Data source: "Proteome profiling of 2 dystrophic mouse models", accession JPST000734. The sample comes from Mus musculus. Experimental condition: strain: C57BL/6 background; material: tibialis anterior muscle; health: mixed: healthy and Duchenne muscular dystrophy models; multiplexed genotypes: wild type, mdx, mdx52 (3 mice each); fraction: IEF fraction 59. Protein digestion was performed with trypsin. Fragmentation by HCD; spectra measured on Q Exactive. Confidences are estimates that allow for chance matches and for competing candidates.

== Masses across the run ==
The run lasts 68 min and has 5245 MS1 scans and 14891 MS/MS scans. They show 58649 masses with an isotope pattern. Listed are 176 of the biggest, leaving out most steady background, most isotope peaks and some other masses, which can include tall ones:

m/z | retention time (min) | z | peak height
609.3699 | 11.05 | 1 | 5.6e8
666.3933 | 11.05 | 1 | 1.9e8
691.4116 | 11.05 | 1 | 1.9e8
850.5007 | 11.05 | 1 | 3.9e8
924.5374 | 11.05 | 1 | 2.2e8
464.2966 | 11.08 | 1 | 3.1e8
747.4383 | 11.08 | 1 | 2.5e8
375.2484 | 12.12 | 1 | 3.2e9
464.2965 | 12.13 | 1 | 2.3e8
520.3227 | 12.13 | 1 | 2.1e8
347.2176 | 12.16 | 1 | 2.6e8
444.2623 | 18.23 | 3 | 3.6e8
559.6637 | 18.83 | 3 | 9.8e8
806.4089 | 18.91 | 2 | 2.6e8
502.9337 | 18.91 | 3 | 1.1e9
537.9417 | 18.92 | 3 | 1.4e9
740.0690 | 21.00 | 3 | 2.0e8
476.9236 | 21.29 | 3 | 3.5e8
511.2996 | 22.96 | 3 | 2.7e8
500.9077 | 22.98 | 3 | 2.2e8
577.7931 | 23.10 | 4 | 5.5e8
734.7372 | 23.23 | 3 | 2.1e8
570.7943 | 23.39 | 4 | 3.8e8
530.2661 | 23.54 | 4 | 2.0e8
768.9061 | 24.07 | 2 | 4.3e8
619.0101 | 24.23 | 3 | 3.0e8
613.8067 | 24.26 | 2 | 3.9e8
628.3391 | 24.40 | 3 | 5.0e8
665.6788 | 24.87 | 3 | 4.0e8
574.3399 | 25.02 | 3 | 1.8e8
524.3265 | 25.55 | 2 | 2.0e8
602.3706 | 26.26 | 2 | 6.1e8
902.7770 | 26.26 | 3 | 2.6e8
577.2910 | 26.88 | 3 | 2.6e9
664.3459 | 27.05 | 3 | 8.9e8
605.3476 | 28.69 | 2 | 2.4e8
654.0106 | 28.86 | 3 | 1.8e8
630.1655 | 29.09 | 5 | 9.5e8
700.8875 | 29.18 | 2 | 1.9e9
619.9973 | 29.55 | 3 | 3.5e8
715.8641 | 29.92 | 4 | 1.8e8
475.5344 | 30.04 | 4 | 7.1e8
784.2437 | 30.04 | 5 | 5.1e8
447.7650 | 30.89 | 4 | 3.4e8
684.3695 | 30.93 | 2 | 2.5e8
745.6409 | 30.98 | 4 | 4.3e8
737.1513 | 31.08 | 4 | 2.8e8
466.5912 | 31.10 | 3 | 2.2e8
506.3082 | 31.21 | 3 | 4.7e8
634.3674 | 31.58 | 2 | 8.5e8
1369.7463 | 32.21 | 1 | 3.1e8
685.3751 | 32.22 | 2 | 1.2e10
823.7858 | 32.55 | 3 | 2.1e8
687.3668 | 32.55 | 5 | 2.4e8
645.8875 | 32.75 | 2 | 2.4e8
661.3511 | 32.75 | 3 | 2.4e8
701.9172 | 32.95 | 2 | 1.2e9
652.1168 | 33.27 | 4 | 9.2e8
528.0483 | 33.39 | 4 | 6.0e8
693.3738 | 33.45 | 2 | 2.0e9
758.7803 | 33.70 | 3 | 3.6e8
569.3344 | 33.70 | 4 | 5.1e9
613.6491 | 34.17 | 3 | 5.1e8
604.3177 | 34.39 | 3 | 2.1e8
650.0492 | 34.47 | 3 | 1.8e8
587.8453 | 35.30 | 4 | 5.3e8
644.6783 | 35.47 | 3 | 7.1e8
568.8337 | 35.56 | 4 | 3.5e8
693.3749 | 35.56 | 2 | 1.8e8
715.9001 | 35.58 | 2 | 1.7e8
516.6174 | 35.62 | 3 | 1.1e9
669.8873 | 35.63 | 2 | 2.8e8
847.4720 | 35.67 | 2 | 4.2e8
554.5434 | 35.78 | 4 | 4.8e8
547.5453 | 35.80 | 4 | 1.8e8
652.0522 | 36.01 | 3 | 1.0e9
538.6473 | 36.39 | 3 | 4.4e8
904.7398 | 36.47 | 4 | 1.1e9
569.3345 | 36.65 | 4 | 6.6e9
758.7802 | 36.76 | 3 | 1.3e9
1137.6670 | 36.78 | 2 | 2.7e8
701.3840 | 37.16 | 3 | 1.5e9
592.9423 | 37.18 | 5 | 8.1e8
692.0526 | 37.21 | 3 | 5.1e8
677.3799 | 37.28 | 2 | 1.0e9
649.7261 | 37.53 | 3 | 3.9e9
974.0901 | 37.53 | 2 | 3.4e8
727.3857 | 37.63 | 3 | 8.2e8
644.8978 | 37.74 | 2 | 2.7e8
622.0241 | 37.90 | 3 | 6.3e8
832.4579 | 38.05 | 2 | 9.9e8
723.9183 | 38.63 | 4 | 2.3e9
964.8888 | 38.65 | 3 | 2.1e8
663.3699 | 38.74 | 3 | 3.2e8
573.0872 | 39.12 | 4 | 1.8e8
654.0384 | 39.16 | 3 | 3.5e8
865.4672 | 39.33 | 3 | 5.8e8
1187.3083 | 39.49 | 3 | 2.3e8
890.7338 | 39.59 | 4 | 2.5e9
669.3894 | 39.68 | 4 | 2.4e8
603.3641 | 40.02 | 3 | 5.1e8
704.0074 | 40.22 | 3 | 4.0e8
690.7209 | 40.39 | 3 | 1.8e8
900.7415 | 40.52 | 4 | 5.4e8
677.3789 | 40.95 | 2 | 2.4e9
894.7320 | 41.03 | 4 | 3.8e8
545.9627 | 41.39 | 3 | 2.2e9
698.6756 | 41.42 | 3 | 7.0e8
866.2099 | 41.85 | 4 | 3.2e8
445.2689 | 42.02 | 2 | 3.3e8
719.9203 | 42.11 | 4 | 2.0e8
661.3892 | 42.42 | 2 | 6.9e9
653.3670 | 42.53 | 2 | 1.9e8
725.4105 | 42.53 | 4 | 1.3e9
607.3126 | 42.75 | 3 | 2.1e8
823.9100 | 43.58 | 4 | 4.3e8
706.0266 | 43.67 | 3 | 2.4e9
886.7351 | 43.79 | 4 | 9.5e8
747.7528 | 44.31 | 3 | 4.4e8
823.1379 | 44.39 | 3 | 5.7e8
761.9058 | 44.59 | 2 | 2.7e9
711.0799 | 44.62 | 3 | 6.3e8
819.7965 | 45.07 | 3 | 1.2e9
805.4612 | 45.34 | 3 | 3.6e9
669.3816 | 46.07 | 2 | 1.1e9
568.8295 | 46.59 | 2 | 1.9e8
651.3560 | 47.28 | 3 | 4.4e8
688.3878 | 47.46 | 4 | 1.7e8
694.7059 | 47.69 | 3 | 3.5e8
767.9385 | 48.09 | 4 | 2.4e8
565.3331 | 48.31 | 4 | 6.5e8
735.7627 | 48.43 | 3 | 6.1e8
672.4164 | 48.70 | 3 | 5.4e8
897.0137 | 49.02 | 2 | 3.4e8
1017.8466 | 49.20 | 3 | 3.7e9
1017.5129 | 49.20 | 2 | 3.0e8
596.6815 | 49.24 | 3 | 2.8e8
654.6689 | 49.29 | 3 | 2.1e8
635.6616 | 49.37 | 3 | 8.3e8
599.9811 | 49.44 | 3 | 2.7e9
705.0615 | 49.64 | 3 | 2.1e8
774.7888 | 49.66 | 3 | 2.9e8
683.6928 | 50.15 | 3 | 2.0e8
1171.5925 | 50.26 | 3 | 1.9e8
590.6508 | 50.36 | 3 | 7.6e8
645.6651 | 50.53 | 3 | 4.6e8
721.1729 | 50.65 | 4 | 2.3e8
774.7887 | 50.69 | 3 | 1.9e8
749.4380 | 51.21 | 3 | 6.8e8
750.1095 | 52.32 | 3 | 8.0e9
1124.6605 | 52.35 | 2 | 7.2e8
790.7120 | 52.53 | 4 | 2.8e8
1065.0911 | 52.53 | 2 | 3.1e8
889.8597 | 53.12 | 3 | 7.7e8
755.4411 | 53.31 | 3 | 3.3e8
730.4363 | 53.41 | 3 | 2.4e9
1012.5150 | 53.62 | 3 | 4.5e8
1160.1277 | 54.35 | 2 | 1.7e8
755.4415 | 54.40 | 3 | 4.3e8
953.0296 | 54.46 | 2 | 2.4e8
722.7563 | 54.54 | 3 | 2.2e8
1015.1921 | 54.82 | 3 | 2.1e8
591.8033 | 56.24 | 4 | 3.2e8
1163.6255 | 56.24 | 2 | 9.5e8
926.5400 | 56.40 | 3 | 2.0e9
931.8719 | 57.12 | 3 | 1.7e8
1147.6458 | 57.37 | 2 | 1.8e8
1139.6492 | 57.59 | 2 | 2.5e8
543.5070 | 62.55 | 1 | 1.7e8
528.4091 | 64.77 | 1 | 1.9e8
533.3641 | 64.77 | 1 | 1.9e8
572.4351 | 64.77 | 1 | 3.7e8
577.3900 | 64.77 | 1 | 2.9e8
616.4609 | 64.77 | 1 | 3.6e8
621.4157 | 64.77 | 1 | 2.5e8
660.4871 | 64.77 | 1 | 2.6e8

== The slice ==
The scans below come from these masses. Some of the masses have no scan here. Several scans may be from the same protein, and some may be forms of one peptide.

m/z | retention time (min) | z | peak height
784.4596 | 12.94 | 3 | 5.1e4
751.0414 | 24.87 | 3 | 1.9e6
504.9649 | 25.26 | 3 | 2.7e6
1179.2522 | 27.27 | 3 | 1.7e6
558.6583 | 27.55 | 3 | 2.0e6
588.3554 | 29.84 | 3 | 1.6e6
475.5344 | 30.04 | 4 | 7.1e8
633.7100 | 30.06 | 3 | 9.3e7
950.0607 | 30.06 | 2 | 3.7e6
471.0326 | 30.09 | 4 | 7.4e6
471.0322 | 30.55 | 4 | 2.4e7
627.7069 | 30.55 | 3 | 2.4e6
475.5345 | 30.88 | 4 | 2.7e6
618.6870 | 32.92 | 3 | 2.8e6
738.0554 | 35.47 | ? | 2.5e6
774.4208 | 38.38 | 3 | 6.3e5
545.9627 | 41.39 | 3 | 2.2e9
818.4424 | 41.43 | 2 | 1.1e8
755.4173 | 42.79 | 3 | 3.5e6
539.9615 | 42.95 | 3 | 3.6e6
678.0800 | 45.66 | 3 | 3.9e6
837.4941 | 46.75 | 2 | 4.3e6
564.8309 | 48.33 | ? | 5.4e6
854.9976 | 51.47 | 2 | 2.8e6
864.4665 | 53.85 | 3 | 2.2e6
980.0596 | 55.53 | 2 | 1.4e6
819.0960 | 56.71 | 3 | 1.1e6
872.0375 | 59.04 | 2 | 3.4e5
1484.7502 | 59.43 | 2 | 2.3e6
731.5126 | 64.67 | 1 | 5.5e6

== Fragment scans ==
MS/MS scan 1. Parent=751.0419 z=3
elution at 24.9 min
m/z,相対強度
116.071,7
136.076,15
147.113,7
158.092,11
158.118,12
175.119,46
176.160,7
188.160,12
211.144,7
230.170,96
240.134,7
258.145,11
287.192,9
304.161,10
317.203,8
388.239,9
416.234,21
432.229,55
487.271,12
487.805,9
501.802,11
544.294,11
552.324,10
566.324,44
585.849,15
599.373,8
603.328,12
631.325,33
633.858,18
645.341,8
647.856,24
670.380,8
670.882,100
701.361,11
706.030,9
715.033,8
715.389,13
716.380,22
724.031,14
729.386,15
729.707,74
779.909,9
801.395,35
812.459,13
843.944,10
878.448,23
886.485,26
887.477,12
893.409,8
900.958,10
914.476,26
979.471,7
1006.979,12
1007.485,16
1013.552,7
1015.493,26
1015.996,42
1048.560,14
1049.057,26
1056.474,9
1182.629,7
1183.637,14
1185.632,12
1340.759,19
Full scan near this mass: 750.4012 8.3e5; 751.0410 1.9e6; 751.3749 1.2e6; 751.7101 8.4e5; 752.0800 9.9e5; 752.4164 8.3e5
Explained peaks: y1 +R at 175.119, y2 +E at 304.161, b1 +[TMT6plex]-S at 317.203, b2 +D at 432.229, b4 +VN at 645.341, b5^2 +K[TMT6plex] at 501.802, b6^2 +E at 566.324, b7^2 +Y at 647.856, b8^2 +Y at 729.386, b9^2 +T at 779.909, b10^2 +Q at 843.944, b11^2 +N at 900.958, y1-17 at 158.092, y7-64 at 893.409, y8-64 at 1056.474, prec-64^3 at 729.707, imm(Y) at 136.076, intact tag at 230.170
Shortlist:
* [TMT6plex]-SDVNK[TMT6plex]EYYTQNM[Oxidation]ER (0.99)
Source protein: Pre-mRNA-splicing factor RBM22 (Rbm22, Q8BHS3)

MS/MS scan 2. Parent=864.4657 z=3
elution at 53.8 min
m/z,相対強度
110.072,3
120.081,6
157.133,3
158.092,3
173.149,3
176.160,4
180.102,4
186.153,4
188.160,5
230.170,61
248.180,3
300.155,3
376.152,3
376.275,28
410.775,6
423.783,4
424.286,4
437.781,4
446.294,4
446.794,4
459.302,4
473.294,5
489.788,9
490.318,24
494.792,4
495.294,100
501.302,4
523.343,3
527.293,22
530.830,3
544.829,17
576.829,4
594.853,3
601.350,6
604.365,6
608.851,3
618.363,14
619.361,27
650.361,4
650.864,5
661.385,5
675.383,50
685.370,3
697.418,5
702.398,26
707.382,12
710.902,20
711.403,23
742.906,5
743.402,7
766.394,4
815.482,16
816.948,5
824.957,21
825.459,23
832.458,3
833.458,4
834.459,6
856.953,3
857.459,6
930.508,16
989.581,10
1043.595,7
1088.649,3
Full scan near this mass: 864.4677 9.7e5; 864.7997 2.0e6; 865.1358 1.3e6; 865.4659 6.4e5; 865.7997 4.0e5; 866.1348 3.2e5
Explained peaks: y1 +K[TMT6plex] at 376.275, y2 +N at 490.318, y3 +E at 619.361, y4 +M[Oxidation] at 766.394, b5^2 at 527.293, b6^2 +V at 576.829, b7^2 +F at 650.361, b8^2 +N at 707.382, b9^2 +A at 742.906, b11^2 +LD at 856.953, y2-17 at 473.294, y3-18 at 601.350, y4-64 at 702.398, y5-64 at 815.482, y6-64 at 930.508, y7-64 at 1043.595, b5-64 at 989.581, b6-64 at 1088.649, internal ALD at 300.155, internal DLM[Oxidation] at 376.152, imm(F) at 120.081, intact tag at 230.170, b7^2 M+1 at 650.864, b9^2 M+1 at 743.402, b11^2 M+1 at 857.459
Shortlist:
* [TMT6plex]-M[Oxidation]K[TMT6plex]GFDVFNALDLM[Oxidation]ENK[TMT6plex] (0.99)
Source protein: Glycylpeptide N-tetradecanoyltransferase 1 (Nmt1, O70310)

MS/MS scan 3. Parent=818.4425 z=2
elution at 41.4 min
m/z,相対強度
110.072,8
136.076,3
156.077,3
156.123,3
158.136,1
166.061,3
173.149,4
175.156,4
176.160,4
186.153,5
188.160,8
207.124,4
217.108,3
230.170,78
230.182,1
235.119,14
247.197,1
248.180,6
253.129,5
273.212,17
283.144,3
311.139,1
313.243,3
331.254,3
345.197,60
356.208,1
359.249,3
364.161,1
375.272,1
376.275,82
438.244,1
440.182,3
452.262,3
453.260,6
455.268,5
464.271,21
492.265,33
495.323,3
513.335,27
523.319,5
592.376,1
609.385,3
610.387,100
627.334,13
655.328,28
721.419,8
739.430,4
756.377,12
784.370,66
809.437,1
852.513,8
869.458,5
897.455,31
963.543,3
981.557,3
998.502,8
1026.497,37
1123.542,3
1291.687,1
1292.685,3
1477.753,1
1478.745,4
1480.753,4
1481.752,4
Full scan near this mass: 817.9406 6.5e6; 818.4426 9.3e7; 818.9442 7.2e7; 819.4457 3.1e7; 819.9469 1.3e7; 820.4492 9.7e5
Explained peaks: y1 +K[TMT6plex] at 376.275, y2 +H at 513.335, y3 +P at 610.387, y4 +E at 739.430, y5 +L at 852.513, y6 +E at 981.557, y8 +FY at 1291.687, b1 +[TMT6plex]-D at 345.197, b2 +F at 492.265, b3 +Y at 655.328, b4 +E at 784.370, b5 +L at 897.455, b6 +E at 1026.497, b7 +P at 1123.542, y1-17 at 359.249, y2-18 at 495.323, y3-18 at 592.376, y4-18 at 721.419, y6-18 at 963.543, a2 at 464.271, a3 at 627.334, a4 at 756.377, a5 at 869.458, a6 at 998.502, prec-18^2 at 809.437, internal PH-28 at 207.124, internal PH at 235.119, internal FY-28 at 283.144, internal FY at 311.139, internal EPH at 364.161, internal FYE at 440.182, imm(H) at 110.072, imm(Y) at 136.076, intact tag at 230.170
Shortlist:
* [TMT6plex]-DFYELEPHK[TMT6plex] (0.99)
Source protein: Glycogen phosphorylase, muscle form (Pygm, Q9WUB3)

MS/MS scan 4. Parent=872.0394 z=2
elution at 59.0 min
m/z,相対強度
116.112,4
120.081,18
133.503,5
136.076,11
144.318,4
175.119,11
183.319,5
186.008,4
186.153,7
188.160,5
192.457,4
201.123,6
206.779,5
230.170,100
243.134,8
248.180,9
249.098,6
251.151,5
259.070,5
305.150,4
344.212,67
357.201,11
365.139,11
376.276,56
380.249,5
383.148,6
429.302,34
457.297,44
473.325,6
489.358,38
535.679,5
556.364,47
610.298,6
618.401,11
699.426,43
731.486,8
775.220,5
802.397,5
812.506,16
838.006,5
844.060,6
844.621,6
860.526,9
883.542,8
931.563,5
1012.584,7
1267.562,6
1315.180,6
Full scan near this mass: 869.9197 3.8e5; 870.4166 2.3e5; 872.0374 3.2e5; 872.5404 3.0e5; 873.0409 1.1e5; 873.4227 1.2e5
Explained peaks: y1 +K[TMT6plex] at 376.276, y2 +L at 489.358, y3 +E at 618.401, y4 +L at 731.486, y5 +E at 860.526, y6 +A at 931.563, b1 +[TMT6plex]-N at 344.212, b2 +L at 457.297, b4 +IE at 699.426, b5 +L at 812.506, b6 +A at 883.542, b7 +E at 1012.584, a2 at 429.302, internal IE at 243.134, intact tag at 230.170
Shortlist:
* [TMT6plex]-NLIELAELELK[TMT6plex] (0.99)
Source protein: Sorting nexin-32 (Snx32, Q80ZJ7)

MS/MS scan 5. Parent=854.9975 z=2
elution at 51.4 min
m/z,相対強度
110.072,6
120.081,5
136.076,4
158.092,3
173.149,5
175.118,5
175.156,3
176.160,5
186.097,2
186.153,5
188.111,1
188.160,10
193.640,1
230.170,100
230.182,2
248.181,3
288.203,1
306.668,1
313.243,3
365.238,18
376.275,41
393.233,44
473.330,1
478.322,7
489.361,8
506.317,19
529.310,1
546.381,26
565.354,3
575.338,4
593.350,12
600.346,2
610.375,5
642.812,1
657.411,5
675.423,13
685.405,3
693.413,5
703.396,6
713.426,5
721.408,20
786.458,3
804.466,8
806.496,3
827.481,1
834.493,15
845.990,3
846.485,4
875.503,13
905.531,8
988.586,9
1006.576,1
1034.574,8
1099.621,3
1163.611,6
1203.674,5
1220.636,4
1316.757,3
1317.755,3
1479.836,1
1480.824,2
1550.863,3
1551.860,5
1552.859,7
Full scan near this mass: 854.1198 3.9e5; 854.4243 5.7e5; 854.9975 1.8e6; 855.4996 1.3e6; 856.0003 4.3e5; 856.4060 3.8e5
Explained peaks: y1 +K[TMT6plex] at 376.275, y2 +L at 489.361, y3 +G at 546.381, y4 +E at 675.423, y5 +E at 804.466, y6 +A at 875.503, y7 +L at 988.586, y9 +SQ at 1203.674, y10 +L at 1316.757, b1 +[TMT6plex]-Y at 393.233, b2 +L at 506.317, b3 +S at 593.350, b4 +Q at 721.408, b5 +L at 834.493, b6 +A at 905.531, b7 +E at 1034.574, b8 +E at 1163.611, b9 +G at 1220.636, y4-18 at 657.411, y5-18 at 786.458, y8-17 at 1099.621, b3-18 at 575.338, b4-18 at 703.396, a1 at 365.238, a2 at 478.322, a3 at 565.354, a4 at 693.413, a5 at 806.496, a7 at 1006.576, prec-18^2 at 845.990, prec-17^2 at 846.485, imm(Y) at 136.076, intact tag at 230.170, y10 M+1 at 1317.755
Shortlist:
* [TMT6plex]-YLSQLAEEGLK[TMT6plex] (0.99)
Source protein: RNA-binding protein 20 (Rbm20, Q3UQS8)

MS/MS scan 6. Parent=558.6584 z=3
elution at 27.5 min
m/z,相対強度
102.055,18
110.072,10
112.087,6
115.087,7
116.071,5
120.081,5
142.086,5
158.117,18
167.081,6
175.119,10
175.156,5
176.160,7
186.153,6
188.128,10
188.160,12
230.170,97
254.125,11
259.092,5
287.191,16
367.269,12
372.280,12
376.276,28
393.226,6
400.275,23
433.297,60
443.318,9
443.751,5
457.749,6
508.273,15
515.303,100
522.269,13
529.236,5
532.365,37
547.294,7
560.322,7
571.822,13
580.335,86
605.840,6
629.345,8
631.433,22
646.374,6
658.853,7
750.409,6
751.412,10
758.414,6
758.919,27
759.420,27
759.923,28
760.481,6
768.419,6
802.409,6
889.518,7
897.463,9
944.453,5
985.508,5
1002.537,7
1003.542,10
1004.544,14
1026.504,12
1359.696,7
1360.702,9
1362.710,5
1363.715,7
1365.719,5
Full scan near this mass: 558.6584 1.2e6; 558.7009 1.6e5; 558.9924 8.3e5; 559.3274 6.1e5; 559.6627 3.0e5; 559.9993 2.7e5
Explained peaks: y1 +K[TMT6plex] at 376.276, y2 +G at 433.297, y3 +V at 532.365, y4 +V at 631.433, y5 +E at 760.481, y6 +E at 889.518, y8^2 +NR at 580.335, b1 +[TMT6plex]-G at 287.191, b2 +L at 400.275, b3 +D at 515.303, b4 +N at 629.345, b5^2 +R at 393.226, b6^2 +E at 457.749, b7^2 +E at 522.269, y8-17^2 at 571.822, b5-17 at 768.419, b6-17 at 897.463, b7-17 at 1026.504, a2 at 372.280, internal EE at 259.092, internal NREE at 529.236, imm(E) at 102.055, imm(R-17) at 112.087, intact tag at 230.170
Shortlist:
* [TMT6plex]-GLDNREEVVGK[TMT6plex] (0.99)
Source protein: Inactive tyrosine-protein kinase PEAK1 (Peak1, Q69Z38)

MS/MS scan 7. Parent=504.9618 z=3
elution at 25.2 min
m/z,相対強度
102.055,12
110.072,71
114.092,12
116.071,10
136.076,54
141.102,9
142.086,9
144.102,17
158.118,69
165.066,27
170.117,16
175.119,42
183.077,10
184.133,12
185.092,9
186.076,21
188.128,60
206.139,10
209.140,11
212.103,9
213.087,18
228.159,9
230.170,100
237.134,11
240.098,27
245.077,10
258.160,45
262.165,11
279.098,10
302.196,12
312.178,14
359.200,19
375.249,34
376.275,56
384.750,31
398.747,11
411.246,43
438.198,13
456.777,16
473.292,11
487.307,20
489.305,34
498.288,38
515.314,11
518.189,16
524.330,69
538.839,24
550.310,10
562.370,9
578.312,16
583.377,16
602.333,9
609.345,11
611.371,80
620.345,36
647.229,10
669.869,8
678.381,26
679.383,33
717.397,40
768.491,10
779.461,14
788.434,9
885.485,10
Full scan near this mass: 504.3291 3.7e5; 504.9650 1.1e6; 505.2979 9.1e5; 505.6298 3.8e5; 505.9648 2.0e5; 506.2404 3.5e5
Explained peaks: y1 +K[TMT6plex] at 376.275, y3 +DE at 620.345, y4 +P at 717.397, y4^2 at 359.200, y5 +A at 788.434, y6 +P at 885.485, b2 +[TMT6plex]-Q[Deamidated]R at 515.314, b2^2 at 258.160, b5^2 +LPA at 398.747, y2-18 at 487.307, y3-18 at 602.333, b2-17 at 498.288, b3-17 at 611.371, b5-17 at 779.461, imm(E) at 102.055, intact tag at 230.170
Shortlist:
* [TMT6plex]-Q[Deamidated]RLPAPDEK[TMT6plex] (0.90)
Source protein: Glycogen phosphorylase, muscle form (Pygm, Q9WUB3)

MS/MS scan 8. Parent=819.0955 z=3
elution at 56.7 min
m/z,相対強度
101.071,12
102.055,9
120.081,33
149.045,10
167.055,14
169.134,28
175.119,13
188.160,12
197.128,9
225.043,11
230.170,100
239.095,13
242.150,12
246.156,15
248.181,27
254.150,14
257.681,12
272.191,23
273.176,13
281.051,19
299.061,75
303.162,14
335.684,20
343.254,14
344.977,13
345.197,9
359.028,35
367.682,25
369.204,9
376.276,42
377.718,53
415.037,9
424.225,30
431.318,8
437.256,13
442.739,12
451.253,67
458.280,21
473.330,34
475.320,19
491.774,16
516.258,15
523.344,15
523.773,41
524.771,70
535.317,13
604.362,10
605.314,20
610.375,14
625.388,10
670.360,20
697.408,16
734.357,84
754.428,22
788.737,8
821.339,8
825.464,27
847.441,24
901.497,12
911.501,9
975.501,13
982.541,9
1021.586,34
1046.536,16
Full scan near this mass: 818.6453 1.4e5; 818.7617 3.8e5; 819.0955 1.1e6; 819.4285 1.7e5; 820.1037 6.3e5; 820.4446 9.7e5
Explained peaks: y1 +K[TMT6plex] at 376.276, y2 +F at 523.344, b1 +[TMT6plex]-L at 343.254, b2 +D at 458.280, b3 +M[Oxidation] at 605.314, b4 +E at 734.357, b5 +L at 847.441, b4-64 at 670.360, imm(Q) at 101.071, imm(E) at 102.055, imm(F) at 120.081, intact tag at 230.170
Shortlist:
* [TMT6plex]-LDM[Oxidation]ELRNVQDNLEDFK[TMT6plex] with an M+2 precursor (0.35)
* [TMT6plex]-LDM[Oxidation]ELRN[Deamidated]VQDNLEDFK[TMT6plex] with an M+1 precursor (0.10)
* [TMT6plex]-LDM[Oxidation]ELRNVQDN[Deamidated]LEDFK[TMT6plex] with an M+1 precursor (0.10)
* something unlisted (0.45)
The extra dalton could be deamidation or an isotope peak.
Source protein: Keratin, type II cytoskeletal 79 (Krt79, Q8VED5) (or a close relative), a common contaminant, if the peptide is right

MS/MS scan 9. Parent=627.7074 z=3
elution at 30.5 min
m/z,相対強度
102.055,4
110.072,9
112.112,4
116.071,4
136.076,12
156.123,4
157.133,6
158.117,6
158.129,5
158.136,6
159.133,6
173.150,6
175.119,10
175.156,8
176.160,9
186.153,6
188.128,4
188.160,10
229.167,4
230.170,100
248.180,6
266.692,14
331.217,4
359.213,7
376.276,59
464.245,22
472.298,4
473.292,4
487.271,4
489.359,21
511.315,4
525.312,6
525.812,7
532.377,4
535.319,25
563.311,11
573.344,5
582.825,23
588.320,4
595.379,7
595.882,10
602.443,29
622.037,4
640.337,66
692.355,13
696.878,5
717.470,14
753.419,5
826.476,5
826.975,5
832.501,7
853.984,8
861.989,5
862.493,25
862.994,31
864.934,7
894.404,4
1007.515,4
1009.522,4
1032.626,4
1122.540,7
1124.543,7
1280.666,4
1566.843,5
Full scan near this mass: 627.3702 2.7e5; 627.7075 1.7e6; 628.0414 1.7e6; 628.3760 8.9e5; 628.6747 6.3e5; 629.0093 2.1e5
Explained peaks: y1 +K[TMT6plex] at 376.276, y2 +I at 489.359, y3 +I at 602.443, y4 +D at 717.470, y5 +D at 832.501, y6^2 +K[TMT6plex] at 595.379, y8^3 +VE at 473.292, b2 +[TMT6plex]-D[Dehydrated]H at 464.245, b3 +V at 563.311, b4 +E at 692.355, b5^2 +K[TMT6plex] at 525.312, b6^2 +D at 582.825, b7^2 +D at 640.337, b8^2 +I at 696.878, b9^2 +I at 753.419, a3 at 535.319, internal K[TMT6plex]DD at 588.320, imm(E) at 102.055, imm(H) at 110.072, intact tag at 230.170, b5^2 M+1 at 525.812, y6^2 M+1 at 595.882
Shortlist:
* [TMT6plex]-D[Dehydrated]HVEK[TMT6plex]DDIIK[TMT6plex] (0.90)
Source protein: Kelch-like protein 41 (Klhl41, A2AUC9)

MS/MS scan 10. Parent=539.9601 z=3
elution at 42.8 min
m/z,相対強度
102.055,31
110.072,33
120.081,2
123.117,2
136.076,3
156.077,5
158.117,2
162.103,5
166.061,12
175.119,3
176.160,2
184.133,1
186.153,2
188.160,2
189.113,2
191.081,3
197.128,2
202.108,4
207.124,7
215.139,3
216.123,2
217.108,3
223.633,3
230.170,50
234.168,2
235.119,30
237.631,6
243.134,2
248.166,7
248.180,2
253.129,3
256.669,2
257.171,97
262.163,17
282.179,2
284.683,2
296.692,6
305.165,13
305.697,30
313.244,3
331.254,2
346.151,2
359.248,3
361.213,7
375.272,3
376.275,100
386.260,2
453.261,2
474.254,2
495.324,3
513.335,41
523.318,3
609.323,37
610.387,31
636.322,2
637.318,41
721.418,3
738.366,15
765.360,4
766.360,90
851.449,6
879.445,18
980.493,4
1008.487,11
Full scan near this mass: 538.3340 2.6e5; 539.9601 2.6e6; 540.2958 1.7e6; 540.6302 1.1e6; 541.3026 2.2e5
Compared with scan 3, this peptide measures about 18.01 Da lighter. Recurring here: scan 3's y1, y2 and y3. Moved by the same mass: scan 3's b2 to 474.254, b3 to 637.318, b4 to 766.360, b5 to 879.445, b6 to 1008.487.
Explained peaks: y1 +K[TMT6plex] at 376.275, y2 +H at 513.335, y2^2 at 257.171, y3 +P at 610.387, y3^2 at 305.697, b2 +[TMT6plex]-D[Dehydrated]F at 474.254, b3 +Y at 637.318, b4 +E at 766.360, b5 +L at 879.445, b6 +E at 1008.487, y1-17 at 359.248, y2-18 at 495.324, y4-18 at 721.418, y4-18^2 at 361.213, a3 at 609.323, a4 at 738.366, a5 at 851.449, a6 at 980.493, internal PH-28 at 207.124, internal EL-28 at 215.139, internal PH at 235.119, internal EL at 243.134, imm(E) at 102.055, imm(H) at 110.072, imm(F) at 120.081, imm(Y) at 136.076, intact tag at 230.170
Shortlist:
* [TMT6plex]-D[Dehydrated]FYELEPHK[TMT6plex] (0.90)
Source protein: Glycogen phosphorylase, muscle form (Pygm, Q9WUB3)

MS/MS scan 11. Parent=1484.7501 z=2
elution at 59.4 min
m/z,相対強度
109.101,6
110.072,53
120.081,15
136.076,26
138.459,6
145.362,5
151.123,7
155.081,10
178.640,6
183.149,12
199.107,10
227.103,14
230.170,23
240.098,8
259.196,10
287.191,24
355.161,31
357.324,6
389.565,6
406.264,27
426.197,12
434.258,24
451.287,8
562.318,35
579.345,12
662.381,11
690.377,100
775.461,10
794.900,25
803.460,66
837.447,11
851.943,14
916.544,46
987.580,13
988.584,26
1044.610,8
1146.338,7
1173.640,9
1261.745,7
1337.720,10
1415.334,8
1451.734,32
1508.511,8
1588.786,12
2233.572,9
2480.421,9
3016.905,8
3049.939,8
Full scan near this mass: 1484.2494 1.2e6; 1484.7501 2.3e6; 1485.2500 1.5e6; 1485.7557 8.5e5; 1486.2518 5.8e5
Explained peaks: b1 +[TMT6plex]-G at 287.191, b2 +F at 434.258, b3 +Q at 562.318, b4 +Q at 690.377, b5 +I at 803.460, b6 +L at 916.544, b7 +A at 987.580, b8 +G at 1044.610, b9 +E at 1173.640, b11 +YD at 1451.734, b12 +H at 1588.786, b12^2 at 794.900, a1 at 259.196, a2 at 406.264, a4 at 662.381, a5 at 775.461, internal GP at 155.081, internal PE-28 at 199.107, internal PE at 227.103, internal PEQ at 355.161, internal PEQA at 426.197, imm(H) at 110.072, imm(F) at 120.081, imm(Y) at 136.076, intact tag at 230.170
Shortlist:
* [TMT6plex]-GFQQILAGEYDHLPEQAFYM[Oxidation]VGPI (0.75)
* [TMT6plex]-GFQQILAGEYDHLP[Oxidation]EQAFYMVGPI (0.05)
* [TMT6plex]-GFQQILAGEYDHLPEQAFYMVGP[Oxidation]I (0.05)
* something unlisted (0.15)
Positional isomers that this scan does not fully resolve.
Source protein: ATP synthase F(1) complex catalytic subunit beta, mitochondrial (Atp5f1b, P56480)

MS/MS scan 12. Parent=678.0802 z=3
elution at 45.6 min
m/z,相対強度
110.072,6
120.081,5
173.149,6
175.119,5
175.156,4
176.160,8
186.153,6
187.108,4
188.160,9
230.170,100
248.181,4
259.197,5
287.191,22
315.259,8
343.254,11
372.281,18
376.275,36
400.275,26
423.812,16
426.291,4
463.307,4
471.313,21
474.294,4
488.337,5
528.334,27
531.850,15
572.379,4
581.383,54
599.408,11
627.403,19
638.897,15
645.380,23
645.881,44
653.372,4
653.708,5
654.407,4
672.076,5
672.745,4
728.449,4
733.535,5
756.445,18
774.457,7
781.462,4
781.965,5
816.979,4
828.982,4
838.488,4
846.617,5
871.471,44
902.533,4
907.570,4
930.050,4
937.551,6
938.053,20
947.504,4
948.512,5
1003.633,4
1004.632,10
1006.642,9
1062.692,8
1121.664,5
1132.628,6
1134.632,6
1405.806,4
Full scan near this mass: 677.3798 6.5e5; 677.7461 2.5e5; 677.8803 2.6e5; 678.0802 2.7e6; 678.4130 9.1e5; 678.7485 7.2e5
Explained peaks: y1 +K[TMT6plex] at 376.275, y2 +K[TMT6plex] at 733.535, y3 +L at 846.617, y3^2 at 423.812, y4^2 +E at 488.337, y5 +S at 1062.692, y5^2 at 531.850, y6^2 +V at 581.383, y7^2 +N[Deamidated] at 638.897, y10^2 +GVE at 781.462, y11^2 +A at 816.979, b1 +[TMT6plex]-G at 287.191, b2 +L at 400.275, b3 +A at 471.313, b4 +G at 528.334, b5 +V at 627.403, b6 +E at 756.445, b7 +N[Deamidated] at 871.471, b12^2 at 828.982, y6-18^2 at 572.379, a1 at 259.197, a2 at 372.281, a5 at 599.408, a6 at 728.449, prec-18^3 at 672.076, internal VS at 187.108, intact tag at 230.170, y10^2 M+1 at 781.965
Shortlist:
* [TMT6plex]-GLAGVEN[Deamidated]VSELK[TMT6plex]K[TMT6plex] (0.99)
Source protein: Glycogen phosphorylase, muscle form (Pygm, Q9WUB3)

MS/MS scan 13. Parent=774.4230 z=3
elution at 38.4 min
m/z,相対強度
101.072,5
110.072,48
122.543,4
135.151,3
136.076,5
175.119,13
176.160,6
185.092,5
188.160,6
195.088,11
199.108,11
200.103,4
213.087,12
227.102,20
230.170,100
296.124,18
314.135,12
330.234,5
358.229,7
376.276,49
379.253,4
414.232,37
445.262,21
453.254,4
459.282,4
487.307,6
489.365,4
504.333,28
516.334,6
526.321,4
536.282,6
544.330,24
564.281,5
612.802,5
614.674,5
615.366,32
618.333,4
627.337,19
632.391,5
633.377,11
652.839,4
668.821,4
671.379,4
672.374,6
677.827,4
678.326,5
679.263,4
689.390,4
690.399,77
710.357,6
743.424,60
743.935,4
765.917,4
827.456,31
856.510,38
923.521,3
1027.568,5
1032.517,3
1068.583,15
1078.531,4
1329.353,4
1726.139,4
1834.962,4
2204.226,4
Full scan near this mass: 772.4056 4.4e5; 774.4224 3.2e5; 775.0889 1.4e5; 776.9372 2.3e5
Explained peaks: y1 +K[TMT6plex] at 376.276, y2 +Q at 504.333, y3 +E at 633.377, y4 +G at 690.399, y5 +H at 827.456, y5^2 at 414.232, y7 +SL at 1027.568, y9^2 +PE at 627.337, b1 +[TMT6plex]-Q at 358.229, b2 +S at 445.262, b3 +V at 544.330, b4 +A at 615.366, b5 +Q at 743.424, b6 +L at 856.510, b8 +PD at 1068.583, y2-17 at 487.307, y6-17 at 923.521, y9-18^2 at 618.333, b3-18 at 526.321, a1 at 330.234, a3 at 516.334, internal PD-28 at 185.092, internal HG at 195.088, internal PE-28 at 199.108, internal AQ at 200.103, internal PD at 213.087, internal PE at 227.102, internal PES-18 at 296.124, internal PES at 314.135, internal PESLH at 564.281, imm(Q) at 101.072, imm(H) at 110.072, intact tag at 230.170
Shortlist:
* [TMT6plex]-QSVAQLPDPESLHGEQK[TMT6plex] (0.99)
Source protein: Ubiquitin carboxyl-terminal hydrolase 20 (Usp20, Q8C6M1)

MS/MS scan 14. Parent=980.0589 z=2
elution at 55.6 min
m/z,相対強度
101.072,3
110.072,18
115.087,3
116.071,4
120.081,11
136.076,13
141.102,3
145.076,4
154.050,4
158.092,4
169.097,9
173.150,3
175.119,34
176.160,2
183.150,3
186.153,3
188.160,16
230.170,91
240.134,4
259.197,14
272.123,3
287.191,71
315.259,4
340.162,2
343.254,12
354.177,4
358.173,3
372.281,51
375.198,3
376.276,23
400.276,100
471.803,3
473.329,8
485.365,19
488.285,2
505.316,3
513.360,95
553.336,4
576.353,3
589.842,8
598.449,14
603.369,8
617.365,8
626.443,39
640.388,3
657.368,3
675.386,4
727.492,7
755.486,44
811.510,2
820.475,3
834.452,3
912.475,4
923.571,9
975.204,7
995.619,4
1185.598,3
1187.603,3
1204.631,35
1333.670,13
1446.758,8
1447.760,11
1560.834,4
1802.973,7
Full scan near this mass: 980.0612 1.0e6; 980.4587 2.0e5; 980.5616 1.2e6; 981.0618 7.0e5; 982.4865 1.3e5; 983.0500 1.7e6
Explained peaks: y1 +R at 175.119, y3 +AE at 375.198, y4 +L at 488.285, y11 at 1204.631, y12 +E at 1333.670, y13 +I at 1446.758, b1 +[TMT6plex]-G at 287.191, b2 +L at 400.276, b3 +L at 513.360, b4 +I at 626.443, b5 +E at 755.486, b7 +PA at 923.571, y1-17 at 158.092, y3-17 at 358.173, y11-17 at 1187.603, a1 at 259.197, a2 at 372.281, a3 at 485.365, a4 at 598.449, a5 at 727.492, internal PA-28 at 141.102, internal PA at 169.097, internal PAA at 240.134, internal PAAN at 354.177, imm(Y) at 136.076, intact tag at 230.170, y13 M+1 at 1447.760
Shortlist:
* [TMT6plex]-GLLIEPAANSYLLAER (0.99)
Source protein: Protein-glutamine gamma-glutamyltransferase 2 (Tgm2, P21981)

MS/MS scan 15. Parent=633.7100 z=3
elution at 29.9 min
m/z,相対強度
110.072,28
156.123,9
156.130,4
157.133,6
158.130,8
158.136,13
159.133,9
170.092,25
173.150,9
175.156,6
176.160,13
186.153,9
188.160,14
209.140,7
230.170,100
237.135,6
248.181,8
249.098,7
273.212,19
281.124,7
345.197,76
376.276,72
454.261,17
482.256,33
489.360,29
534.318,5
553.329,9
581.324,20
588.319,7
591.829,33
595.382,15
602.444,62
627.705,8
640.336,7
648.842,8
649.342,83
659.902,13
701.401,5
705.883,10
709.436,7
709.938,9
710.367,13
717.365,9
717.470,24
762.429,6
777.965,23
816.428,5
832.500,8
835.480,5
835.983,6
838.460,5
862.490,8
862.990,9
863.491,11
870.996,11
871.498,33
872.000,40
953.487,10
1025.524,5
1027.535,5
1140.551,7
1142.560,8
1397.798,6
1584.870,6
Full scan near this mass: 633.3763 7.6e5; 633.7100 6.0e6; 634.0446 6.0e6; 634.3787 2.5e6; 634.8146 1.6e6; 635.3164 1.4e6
Against scan 9, this peptide measures about 18.01 Da heavier. Shared peaks include scan 9's y1, y2, y3, y4, y5 and y6^2. Shifted by that mass, divided by the ion's charge: that scan's b2 to 482.256, b3 to 581.324, b4 to 710.367, b5^2 to 534.318, b6^2 to 591.829.
Explained peaks: y1 +K[TMT6plex] at 376.276, y2 +I at 489.360, y3 +I at 602.444, y4 +D at 717.470, y5 +D at 832.500, y6^2 +K[TMT6plex] at 595.382, y7^2 +E at 659.902, y8^2 +V at 709.436, y9^2 +H at 777.965, b1 +[TMT6plex]-D at 345.197, b2 +H at 482.256, b3 +V at 581.324, b4 +E at 710.367, b5^2 +K[TMT6plex] at 534.318, b6^2 +D at 591.829, b7^2 +D at 649.342, b8^2 +I at 705.883, b9^2 +I at 762.429, b7-18^2 at 640.336, a2 at 454.261, a3 at 553.329, prec-18^3 at 627.705, internal HV-28 at 209.140, internal HV at 237.135, internal K[TMT6plex]DD at 588.319, internal VEK[TMT6plex]D at 701.401, internal EK[TMT6plex]DD at 717.365, imm(H) at 110.072, intact tag at 230.170, y8^2 M+1 at 709.938
Shortlist:
* [TMT6plex]-DHVEK[TMT6plex]DDIIK[TMT6plex] (0.99)
Source protein: Kelch-like protein 41 (Klhl41, A2AUC9)

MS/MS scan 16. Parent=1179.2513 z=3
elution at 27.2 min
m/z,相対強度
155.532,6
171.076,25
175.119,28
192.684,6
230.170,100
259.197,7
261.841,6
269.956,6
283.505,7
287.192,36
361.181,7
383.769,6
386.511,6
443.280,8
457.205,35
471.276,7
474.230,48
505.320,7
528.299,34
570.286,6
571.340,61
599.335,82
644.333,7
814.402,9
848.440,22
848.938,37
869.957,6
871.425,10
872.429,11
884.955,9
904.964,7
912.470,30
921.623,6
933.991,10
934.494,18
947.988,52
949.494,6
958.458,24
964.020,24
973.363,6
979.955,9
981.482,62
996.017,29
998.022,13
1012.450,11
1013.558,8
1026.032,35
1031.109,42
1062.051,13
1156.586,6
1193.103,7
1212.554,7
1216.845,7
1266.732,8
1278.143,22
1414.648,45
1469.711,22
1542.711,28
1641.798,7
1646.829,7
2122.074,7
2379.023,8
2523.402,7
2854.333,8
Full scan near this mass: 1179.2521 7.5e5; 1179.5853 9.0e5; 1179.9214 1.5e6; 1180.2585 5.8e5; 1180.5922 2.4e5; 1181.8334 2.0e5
Explained peaks: y1 +R at 175.119, y3 +GE at 361.181, y4 +P[Oxidation] at 474.230, y6 +GL at 644.333, y8 +P[Oxidation]G at 814.402, y9 +G at 871.425, y10 +S at 958.458, y16 at 1414.648, y18 +GA at 1542.711, y19 +V at 1641.798, y27^2 at 1278.143, b1 +[TMT6plex]-G at 287.192, b3 +PS at 471.276, b4 +G at 528.299, b5 +A at 599.335, b9 at 981.482, b14^2 at 848.440, b16^2 +AG at 912.470, b17^2 +A at 947.988, b19^2 +VG at 1026.032, b20 +A at 2122.074, y4-17 at 457.205, y5-17 at 570.286, a1 at 259.197, a3 at 443.280, a5 at 571.340, internal P[Oxidation]G at 171.076, intact tag at 230.170, b14^2 M+1 at 848.938, y9 M+1 at 872.429
Shortlist:
* [TMT6plex]-GPSGAP[Oxidation]GPDGNK[TMT6plex]GEAGAVGAP[Oxidation]GSAGASGP[Oxidation]GGLP[Oxidation]GER (0.65)
* something unlisted (0.35)
Source protein: Collagen alpha-2(I) chain (Col1a2, Q01149), if the peptide is right

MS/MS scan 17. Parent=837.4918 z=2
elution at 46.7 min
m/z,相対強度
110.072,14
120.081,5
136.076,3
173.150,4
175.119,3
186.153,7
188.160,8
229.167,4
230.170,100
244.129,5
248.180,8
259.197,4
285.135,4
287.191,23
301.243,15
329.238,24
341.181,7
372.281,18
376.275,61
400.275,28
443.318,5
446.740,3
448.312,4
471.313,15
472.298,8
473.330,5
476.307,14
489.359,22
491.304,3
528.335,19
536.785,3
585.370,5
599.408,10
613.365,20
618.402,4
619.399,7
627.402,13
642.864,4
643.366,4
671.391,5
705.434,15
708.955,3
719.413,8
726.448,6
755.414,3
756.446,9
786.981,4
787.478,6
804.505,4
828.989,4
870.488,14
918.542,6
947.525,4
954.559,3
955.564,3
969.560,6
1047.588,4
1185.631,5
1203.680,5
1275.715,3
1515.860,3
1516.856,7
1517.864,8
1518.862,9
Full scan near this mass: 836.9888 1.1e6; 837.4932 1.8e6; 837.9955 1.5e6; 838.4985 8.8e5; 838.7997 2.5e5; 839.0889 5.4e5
Relative to scan 12, this peptide measures about 358.25 Da lighter. The peaks in common include that scan's b1, b2, b3, b4, b5, b6 and y1.
Explained peaks: y1 +K[TMT6plex] at 376.275, y2 +L at 489.359, y3 +E at 618.402, y4 +S at 705.434, y5 +V at 804.505, y6 +N at 918.542, y7 +E at 1047.588, y9 +GV at 1203.680, b1 +[TMT6plex]-G at 287.191, b2 +L at 400.275, b3 +A at 471.313, b4 +G at 528.335, b5 +V at 627.402, b6 +E at 756.446, b7 +N at 870.488, b8 +V at 969.560, b10 +SE at 1185.631, y5-17 at 787.478, a1 at 259.197, a2 at 372.281, a3 at 443.318, a5 at 599.408, prec-17^2 at 828.989, intact tag at 230.170
Shortlist:
* [TMT6plex]-GLAGVENVSELK[TMT6plex] (0.99)
Source protein: Glycogen phosphorylase, muscle form (Pygm, Q9WUB3)

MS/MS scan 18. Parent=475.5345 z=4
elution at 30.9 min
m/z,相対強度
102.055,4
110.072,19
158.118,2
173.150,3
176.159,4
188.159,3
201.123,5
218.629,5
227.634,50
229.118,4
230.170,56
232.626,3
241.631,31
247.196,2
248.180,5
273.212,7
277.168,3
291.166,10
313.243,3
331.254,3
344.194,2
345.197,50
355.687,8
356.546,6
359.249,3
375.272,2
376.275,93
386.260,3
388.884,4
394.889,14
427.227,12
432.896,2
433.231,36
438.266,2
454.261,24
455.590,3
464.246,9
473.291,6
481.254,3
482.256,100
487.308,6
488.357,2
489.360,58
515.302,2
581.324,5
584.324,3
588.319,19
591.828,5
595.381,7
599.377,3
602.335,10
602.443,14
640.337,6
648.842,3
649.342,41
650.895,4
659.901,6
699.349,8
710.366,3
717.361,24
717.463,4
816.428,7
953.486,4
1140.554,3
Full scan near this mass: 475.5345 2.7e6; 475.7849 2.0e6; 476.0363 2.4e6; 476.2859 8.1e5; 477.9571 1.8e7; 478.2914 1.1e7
The same neutral mass as scan 15, at another charge. The peaks in common include scan 15's b4, b6^2, b7^2, y1, y2, y3, y6^2 and y7^2.
Explained peaks: y1 +K[TMT6plex] at 376.275, y2 +I at 489.360, y3 +I at 602.443, y6^2 +K[TMT6plex]DD at 595.381, y7^2 +E at 659.901, y8^3 +V at 473.291, b1 +[TMT6plex]-D at 345.197, b2 +H at 482.256, b2^2 at 241.631, b3 +V at 581.324, b3^2 at 291.166, b4 +E at 710.366, b4^2 at 355.687, b5^3 +K[TMT6plex] at 356.546, b6^2 +D at 591.828, b6^3 at 394.889, b7^2 +D at 649.342, b7^3 at 433.231, y1-17 at 359.249, y7-18^2 at 650.895, b2-18 at 464.246, b2-18^2 at 232.626, b7-18^2 at 640.337, a2 at 454.261, internal VE-28 at 201.123, internal VE at 229.118, internal EK[TMT6plex] at 487.308, internal EK[TMT6plex]D-18 at 584.324, internal K[TMT6plex]DD at 588.319, internal EK[TMT6plex]D at 602.335, internal EK[TMT6plex]DD at 717.361, imm(E) at 102.055, imm(H) at 110.072, intact tag at 230.170
Shortlist:
* [TMT6plex]-DHVEK[TMT6plex]DDIIK[TMT6plex] (0.99)
Source protein: Kelch-like protein 41 (Klhl41, A2AUC9)

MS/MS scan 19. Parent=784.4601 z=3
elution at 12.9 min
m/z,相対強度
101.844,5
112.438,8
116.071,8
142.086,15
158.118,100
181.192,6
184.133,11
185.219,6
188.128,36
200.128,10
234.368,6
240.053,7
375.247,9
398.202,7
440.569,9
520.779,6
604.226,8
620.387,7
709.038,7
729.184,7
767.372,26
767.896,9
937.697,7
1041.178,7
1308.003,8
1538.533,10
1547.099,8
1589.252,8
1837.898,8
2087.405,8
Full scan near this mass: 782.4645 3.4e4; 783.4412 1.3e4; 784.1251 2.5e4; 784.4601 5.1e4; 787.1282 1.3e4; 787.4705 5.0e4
Explained peaks: nothing assigned
Shortlist: no reliable match

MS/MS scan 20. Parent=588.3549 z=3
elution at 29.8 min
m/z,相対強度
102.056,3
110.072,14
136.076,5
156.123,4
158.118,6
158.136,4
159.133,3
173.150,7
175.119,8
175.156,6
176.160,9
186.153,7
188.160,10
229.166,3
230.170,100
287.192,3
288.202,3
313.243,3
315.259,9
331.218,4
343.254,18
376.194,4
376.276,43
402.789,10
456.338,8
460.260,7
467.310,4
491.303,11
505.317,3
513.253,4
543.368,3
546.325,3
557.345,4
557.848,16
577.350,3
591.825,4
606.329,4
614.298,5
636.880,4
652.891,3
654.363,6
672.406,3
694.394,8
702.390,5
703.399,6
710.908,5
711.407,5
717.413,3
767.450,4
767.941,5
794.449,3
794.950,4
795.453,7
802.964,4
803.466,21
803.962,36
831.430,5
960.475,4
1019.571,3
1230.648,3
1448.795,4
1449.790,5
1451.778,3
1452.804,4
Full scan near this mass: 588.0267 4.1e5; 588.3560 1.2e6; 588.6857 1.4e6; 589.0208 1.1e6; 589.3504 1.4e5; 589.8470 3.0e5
Explained peaks: y1 +K[TMT6plex] at 376.276, y2 +D at 491.303, y3 +D at 606.329, y5^2 +QK[TMT6plex] at 546.325, y7^2 +SE at 654.363, y8^2 +I at 710.908, b1 +[TMT6plex]-L at 343.254, b2 +I at 456.338, b3 +S at 543.368, b4 +E at 672.406, b7^2 +QK[TMT6plex]D at 636.880, b8^2 +D at 694.394, y8-17^2 at 702.390, a1 at 315.259, imm(E) at 102.056, intact tag at 230.170, y8^2 M+1 at 711.407
Shortlist:
* [TMT6plex]-LISEQK[TMT6plex]DDK[TMT6plex] (0.99)
Source protein: Dual E2 ubiquitin-conjugating enzyme/E3 ubiquitin-protein ligase BIRC6 (Birc6, O88738)

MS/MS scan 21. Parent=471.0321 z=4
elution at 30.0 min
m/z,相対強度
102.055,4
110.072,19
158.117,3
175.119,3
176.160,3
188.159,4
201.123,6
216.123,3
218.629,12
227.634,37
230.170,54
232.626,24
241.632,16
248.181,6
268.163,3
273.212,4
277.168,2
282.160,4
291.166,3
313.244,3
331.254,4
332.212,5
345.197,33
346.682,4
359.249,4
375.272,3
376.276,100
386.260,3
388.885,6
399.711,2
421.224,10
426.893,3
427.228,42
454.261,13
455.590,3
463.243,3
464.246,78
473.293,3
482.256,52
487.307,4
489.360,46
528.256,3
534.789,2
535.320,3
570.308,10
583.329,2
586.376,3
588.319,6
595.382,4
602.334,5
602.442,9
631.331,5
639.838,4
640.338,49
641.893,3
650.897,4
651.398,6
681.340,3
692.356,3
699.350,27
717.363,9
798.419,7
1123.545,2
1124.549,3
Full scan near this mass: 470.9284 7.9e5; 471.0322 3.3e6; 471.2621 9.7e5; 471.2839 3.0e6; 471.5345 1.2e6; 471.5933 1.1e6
The same neutral mass as scan 9, in a different charge state and at about the same time. A modification may sit on another residue here, which would move the fragments between the two sites. The peaks in common include scan 9's b4, b7^2, y1, y2, y3 and y6^2.
Explained peaks: y1 +K[TMT6plex] at 376.276, y2 +I at 489.360, y3 +I at 602.442, y6^2 +K[TMT6plex]DD at 595.382, y7^2 +E[Dehydrated] at 650.897, b1 +[TMT6plex]-D at 345.197, b2 +H at 482.256, b2^2 at 241.632, b3^2 +V at 291.166, b4 +E[Dehydrated] at 692.356, b4^2 at 346.682, b6^3 +K[TMT6plex]D at 388.885, b7^2 +D at 640.338, b7^3 at 427.228, y1-17 at 359.249, y6-18^2 at 586.376, y7-18^2 at 641.893, b2-18 at 464.246, b2-18^2 at 232.626, b3-18^2 at 282.160, b7-18^2 at 631.331, a2 at 454.261, internal K[TMT6plex]D at 473.293, internal K[TMT6plex]DD at 588.319, internal E[Dehydrated]K[TMT6plex]DD at 699.350, imm(H) at 110.072, intact tag at 230.170, y7^2 M+1 at 651.398
Shortlist:
* [TMT6plex]-DHVE[Dehydrated]K[TMT6plex]DDIIK[TMT6plex] (0.60)
* [TMT6plex]-DHVEK[TMT6plex]D[Dehydrated]DIIK[TMT6plex] (0.15)
* [TMT6plex]-DHVEK[TMT6plex]DD[Dehydrated]IIK[TMT6plex] (0.15)
Positional isomers that this scan does not fully resolve.
Source protein: Kelch-like protein 41 (Klhl41, A2AUC9)

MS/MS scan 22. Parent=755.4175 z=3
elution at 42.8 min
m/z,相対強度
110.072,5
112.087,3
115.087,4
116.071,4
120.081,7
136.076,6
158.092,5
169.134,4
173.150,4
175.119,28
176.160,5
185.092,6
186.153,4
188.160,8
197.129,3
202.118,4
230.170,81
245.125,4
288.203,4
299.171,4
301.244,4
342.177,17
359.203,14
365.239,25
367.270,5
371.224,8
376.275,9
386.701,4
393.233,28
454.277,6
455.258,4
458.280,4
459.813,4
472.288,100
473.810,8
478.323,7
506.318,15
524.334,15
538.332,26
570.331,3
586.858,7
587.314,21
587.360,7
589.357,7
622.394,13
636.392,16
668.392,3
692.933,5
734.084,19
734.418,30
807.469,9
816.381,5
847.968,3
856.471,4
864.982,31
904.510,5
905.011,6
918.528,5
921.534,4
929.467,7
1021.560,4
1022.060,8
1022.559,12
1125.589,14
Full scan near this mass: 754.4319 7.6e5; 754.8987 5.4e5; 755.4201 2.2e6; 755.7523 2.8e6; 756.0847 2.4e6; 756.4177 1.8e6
Explained peaks: y1 +R at 175.119, y3 +PS at 359.203, y4 +L at 472.288, y5 +D at 587.314, y7 +ND at 816.381, y8 +L at 929.467, y10 +PV at 1125.589, b1 +[TMT6plex]-Y at 393.233, b2 +L at 506.318, b5^2 +M[Oxidation]K[TMT6plex]E at 570.331, b7^2 +PV at 668.392, y1-17 at 158.092, y2-17 at 245.125, y3-17 at 342.177, y4-18 at 454.277, y4-17 at 455.258, b3-64 at 589.357, a1 at 365.239, a2 at 478.323, prec-64^3 at 734.084, internal PV-28 at 169.134, internal PS at 185.092, internal PV at 197.129, imm(R-17) at 112.087, imm(Y) at 136.076, intact tag at 230.170, prec-64^3 M+1 at 734.418
Shortlist:
* [TMT6plex]-YLM[Oxidation]K[TMT6plex]EPVLNDDLPSR (0.99)
Source protein: Dimethylaniline monooxygenase [N-oxide-forming] 2 (Fmo2, Q8K2I3)

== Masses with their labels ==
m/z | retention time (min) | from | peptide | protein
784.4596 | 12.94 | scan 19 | no label | -
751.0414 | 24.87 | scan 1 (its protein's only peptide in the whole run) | [TMT6plex]-SDVNK[TMT6plex]EYYTQNM[Oxidation]ER | Rbm22 (rests on one peptide)
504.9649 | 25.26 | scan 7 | [TMT6plex]-Q[Deamidated]RLPAPDEK[TMT6plex] | Pygm
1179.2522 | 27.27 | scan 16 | [TMT6plex]-GPSGAP[Oxidation]GPDGNK[TMT6plex]GEAGAVGAP[Oxidation]GSAGASGP[Oxidation]GGLP[Oxidation]GER (uncertain) | Col1a2, if the peptide is right
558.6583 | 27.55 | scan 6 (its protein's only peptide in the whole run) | [TMT6plex]-GLDNREEVVGK[TMT6plex] | Peak1 (rests on one peptide)
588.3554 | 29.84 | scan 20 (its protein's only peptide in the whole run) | [TMT6plex]-LISEQK[TMT6plex]DDK[TMT6plex] | Birc6 (rests on one peptide)
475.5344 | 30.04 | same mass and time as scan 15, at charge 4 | [TMT6plex]-DHVEK[TMT6plex]DDIIK[TMT6plex] | Klhl41
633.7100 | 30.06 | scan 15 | [TMT6plex]-DHVEK[TMT6plex]DDIIK[TMT6plex] | Klhl41
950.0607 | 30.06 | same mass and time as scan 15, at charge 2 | [TMT6plex]-DHVEK[TMT6plex]DDIIK[TMT6plex] | Klhl41
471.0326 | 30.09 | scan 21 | [TMT6plex]-DHVE[Dehydrated]K[TMT6plex]DDIIK[TMT6plex] (site uncertain) | Klhl41
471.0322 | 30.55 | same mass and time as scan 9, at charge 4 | [TMT6plex]-D[Dehydrated]HVEK[TMT6plex]DDIIK[TMT6plex] | Klhl41
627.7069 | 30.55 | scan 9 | [TMT6plex]-D[Dehydrated]HVEK[TMT6plex]DDIIK[TMT6plex] | Klhl41
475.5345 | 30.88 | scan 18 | [TMT6plex]-DHVEK[TMT6plex]DDIIK[TMT6plex] | Klhl41
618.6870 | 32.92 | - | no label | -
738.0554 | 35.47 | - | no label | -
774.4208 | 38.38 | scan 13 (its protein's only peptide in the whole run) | [TMT6plex]-QSVAQLPDPESLHGEQK[TMT6plex] | Usp20 (rests on one peptide)
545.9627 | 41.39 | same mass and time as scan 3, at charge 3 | [TMT6plex]-DFYELEPHK[TMT6plex] | Pygm
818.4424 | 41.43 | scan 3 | [TMT6plex]-DFYELEPHK[TMT6plex] | Pygm
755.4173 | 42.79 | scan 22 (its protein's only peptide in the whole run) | [TMT6plex]-YLM[Oxidation]K[TMT6plex]EPVLNDDLPSR | Fmo2 (rests on one peptide)
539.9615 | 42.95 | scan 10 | [TMT6plex]-D[Dehydrated]FYELEPHK[TMT6plex] | Pygm
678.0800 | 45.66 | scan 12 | [TMT6plex]-GLAGVEN[Deamidated]VSELK[TMT6plex]K[TMT6plex] | Pygm
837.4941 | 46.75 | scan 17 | [TMT6plex]-GLAGVENVSELK[TMT6plex] | Pygm
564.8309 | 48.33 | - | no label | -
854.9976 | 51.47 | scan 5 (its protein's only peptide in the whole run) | [TMT6plex]-YLSQLAEEGLK[TMT6plex] | Rbm20 (rests on one peptide)
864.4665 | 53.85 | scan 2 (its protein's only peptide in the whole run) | [TMT6plex]-M[Oxidation]K[TMT6plex]GFDVFNALDLM[Oxidation]ENK[TMT6plex] | Nmt1 (rests on one peptide)
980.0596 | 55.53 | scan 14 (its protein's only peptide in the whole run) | [TMT6plex]-GLLIEPAANSYLLAER | Tgm2 (rests on one peptide)
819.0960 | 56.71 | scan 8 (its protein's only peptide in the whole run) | [TMT6plex]-LDM[Oxidation]ELRNVQDNLEDFK[TMT6plex] with an M+2 precursor (only a guess) | Krt79 (or a close relative), a contaminant, if the peptide is right (rests on one peptide)
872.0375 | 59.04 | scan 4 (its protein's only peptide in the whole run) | [TMT6plex]-NLIELAELELK[TMT6plex] | Snx32 (rests on one peptide)
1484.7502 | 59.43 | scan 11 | [TMT6plex]-GFQQILAGEYDHLPEQAFYM[Oxidation]VGPI (site uncertain) | Atp5f1b
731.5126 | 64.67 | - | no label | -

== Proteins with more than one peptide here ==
- Scans 3, 7, 10, 12 and 17: 4 peptides of Glycogen phosphorylase, muscle form (Pygm, Q9WUB3). These scans cover residues 18-30, 471-479 and 833-841 of its 842 residues.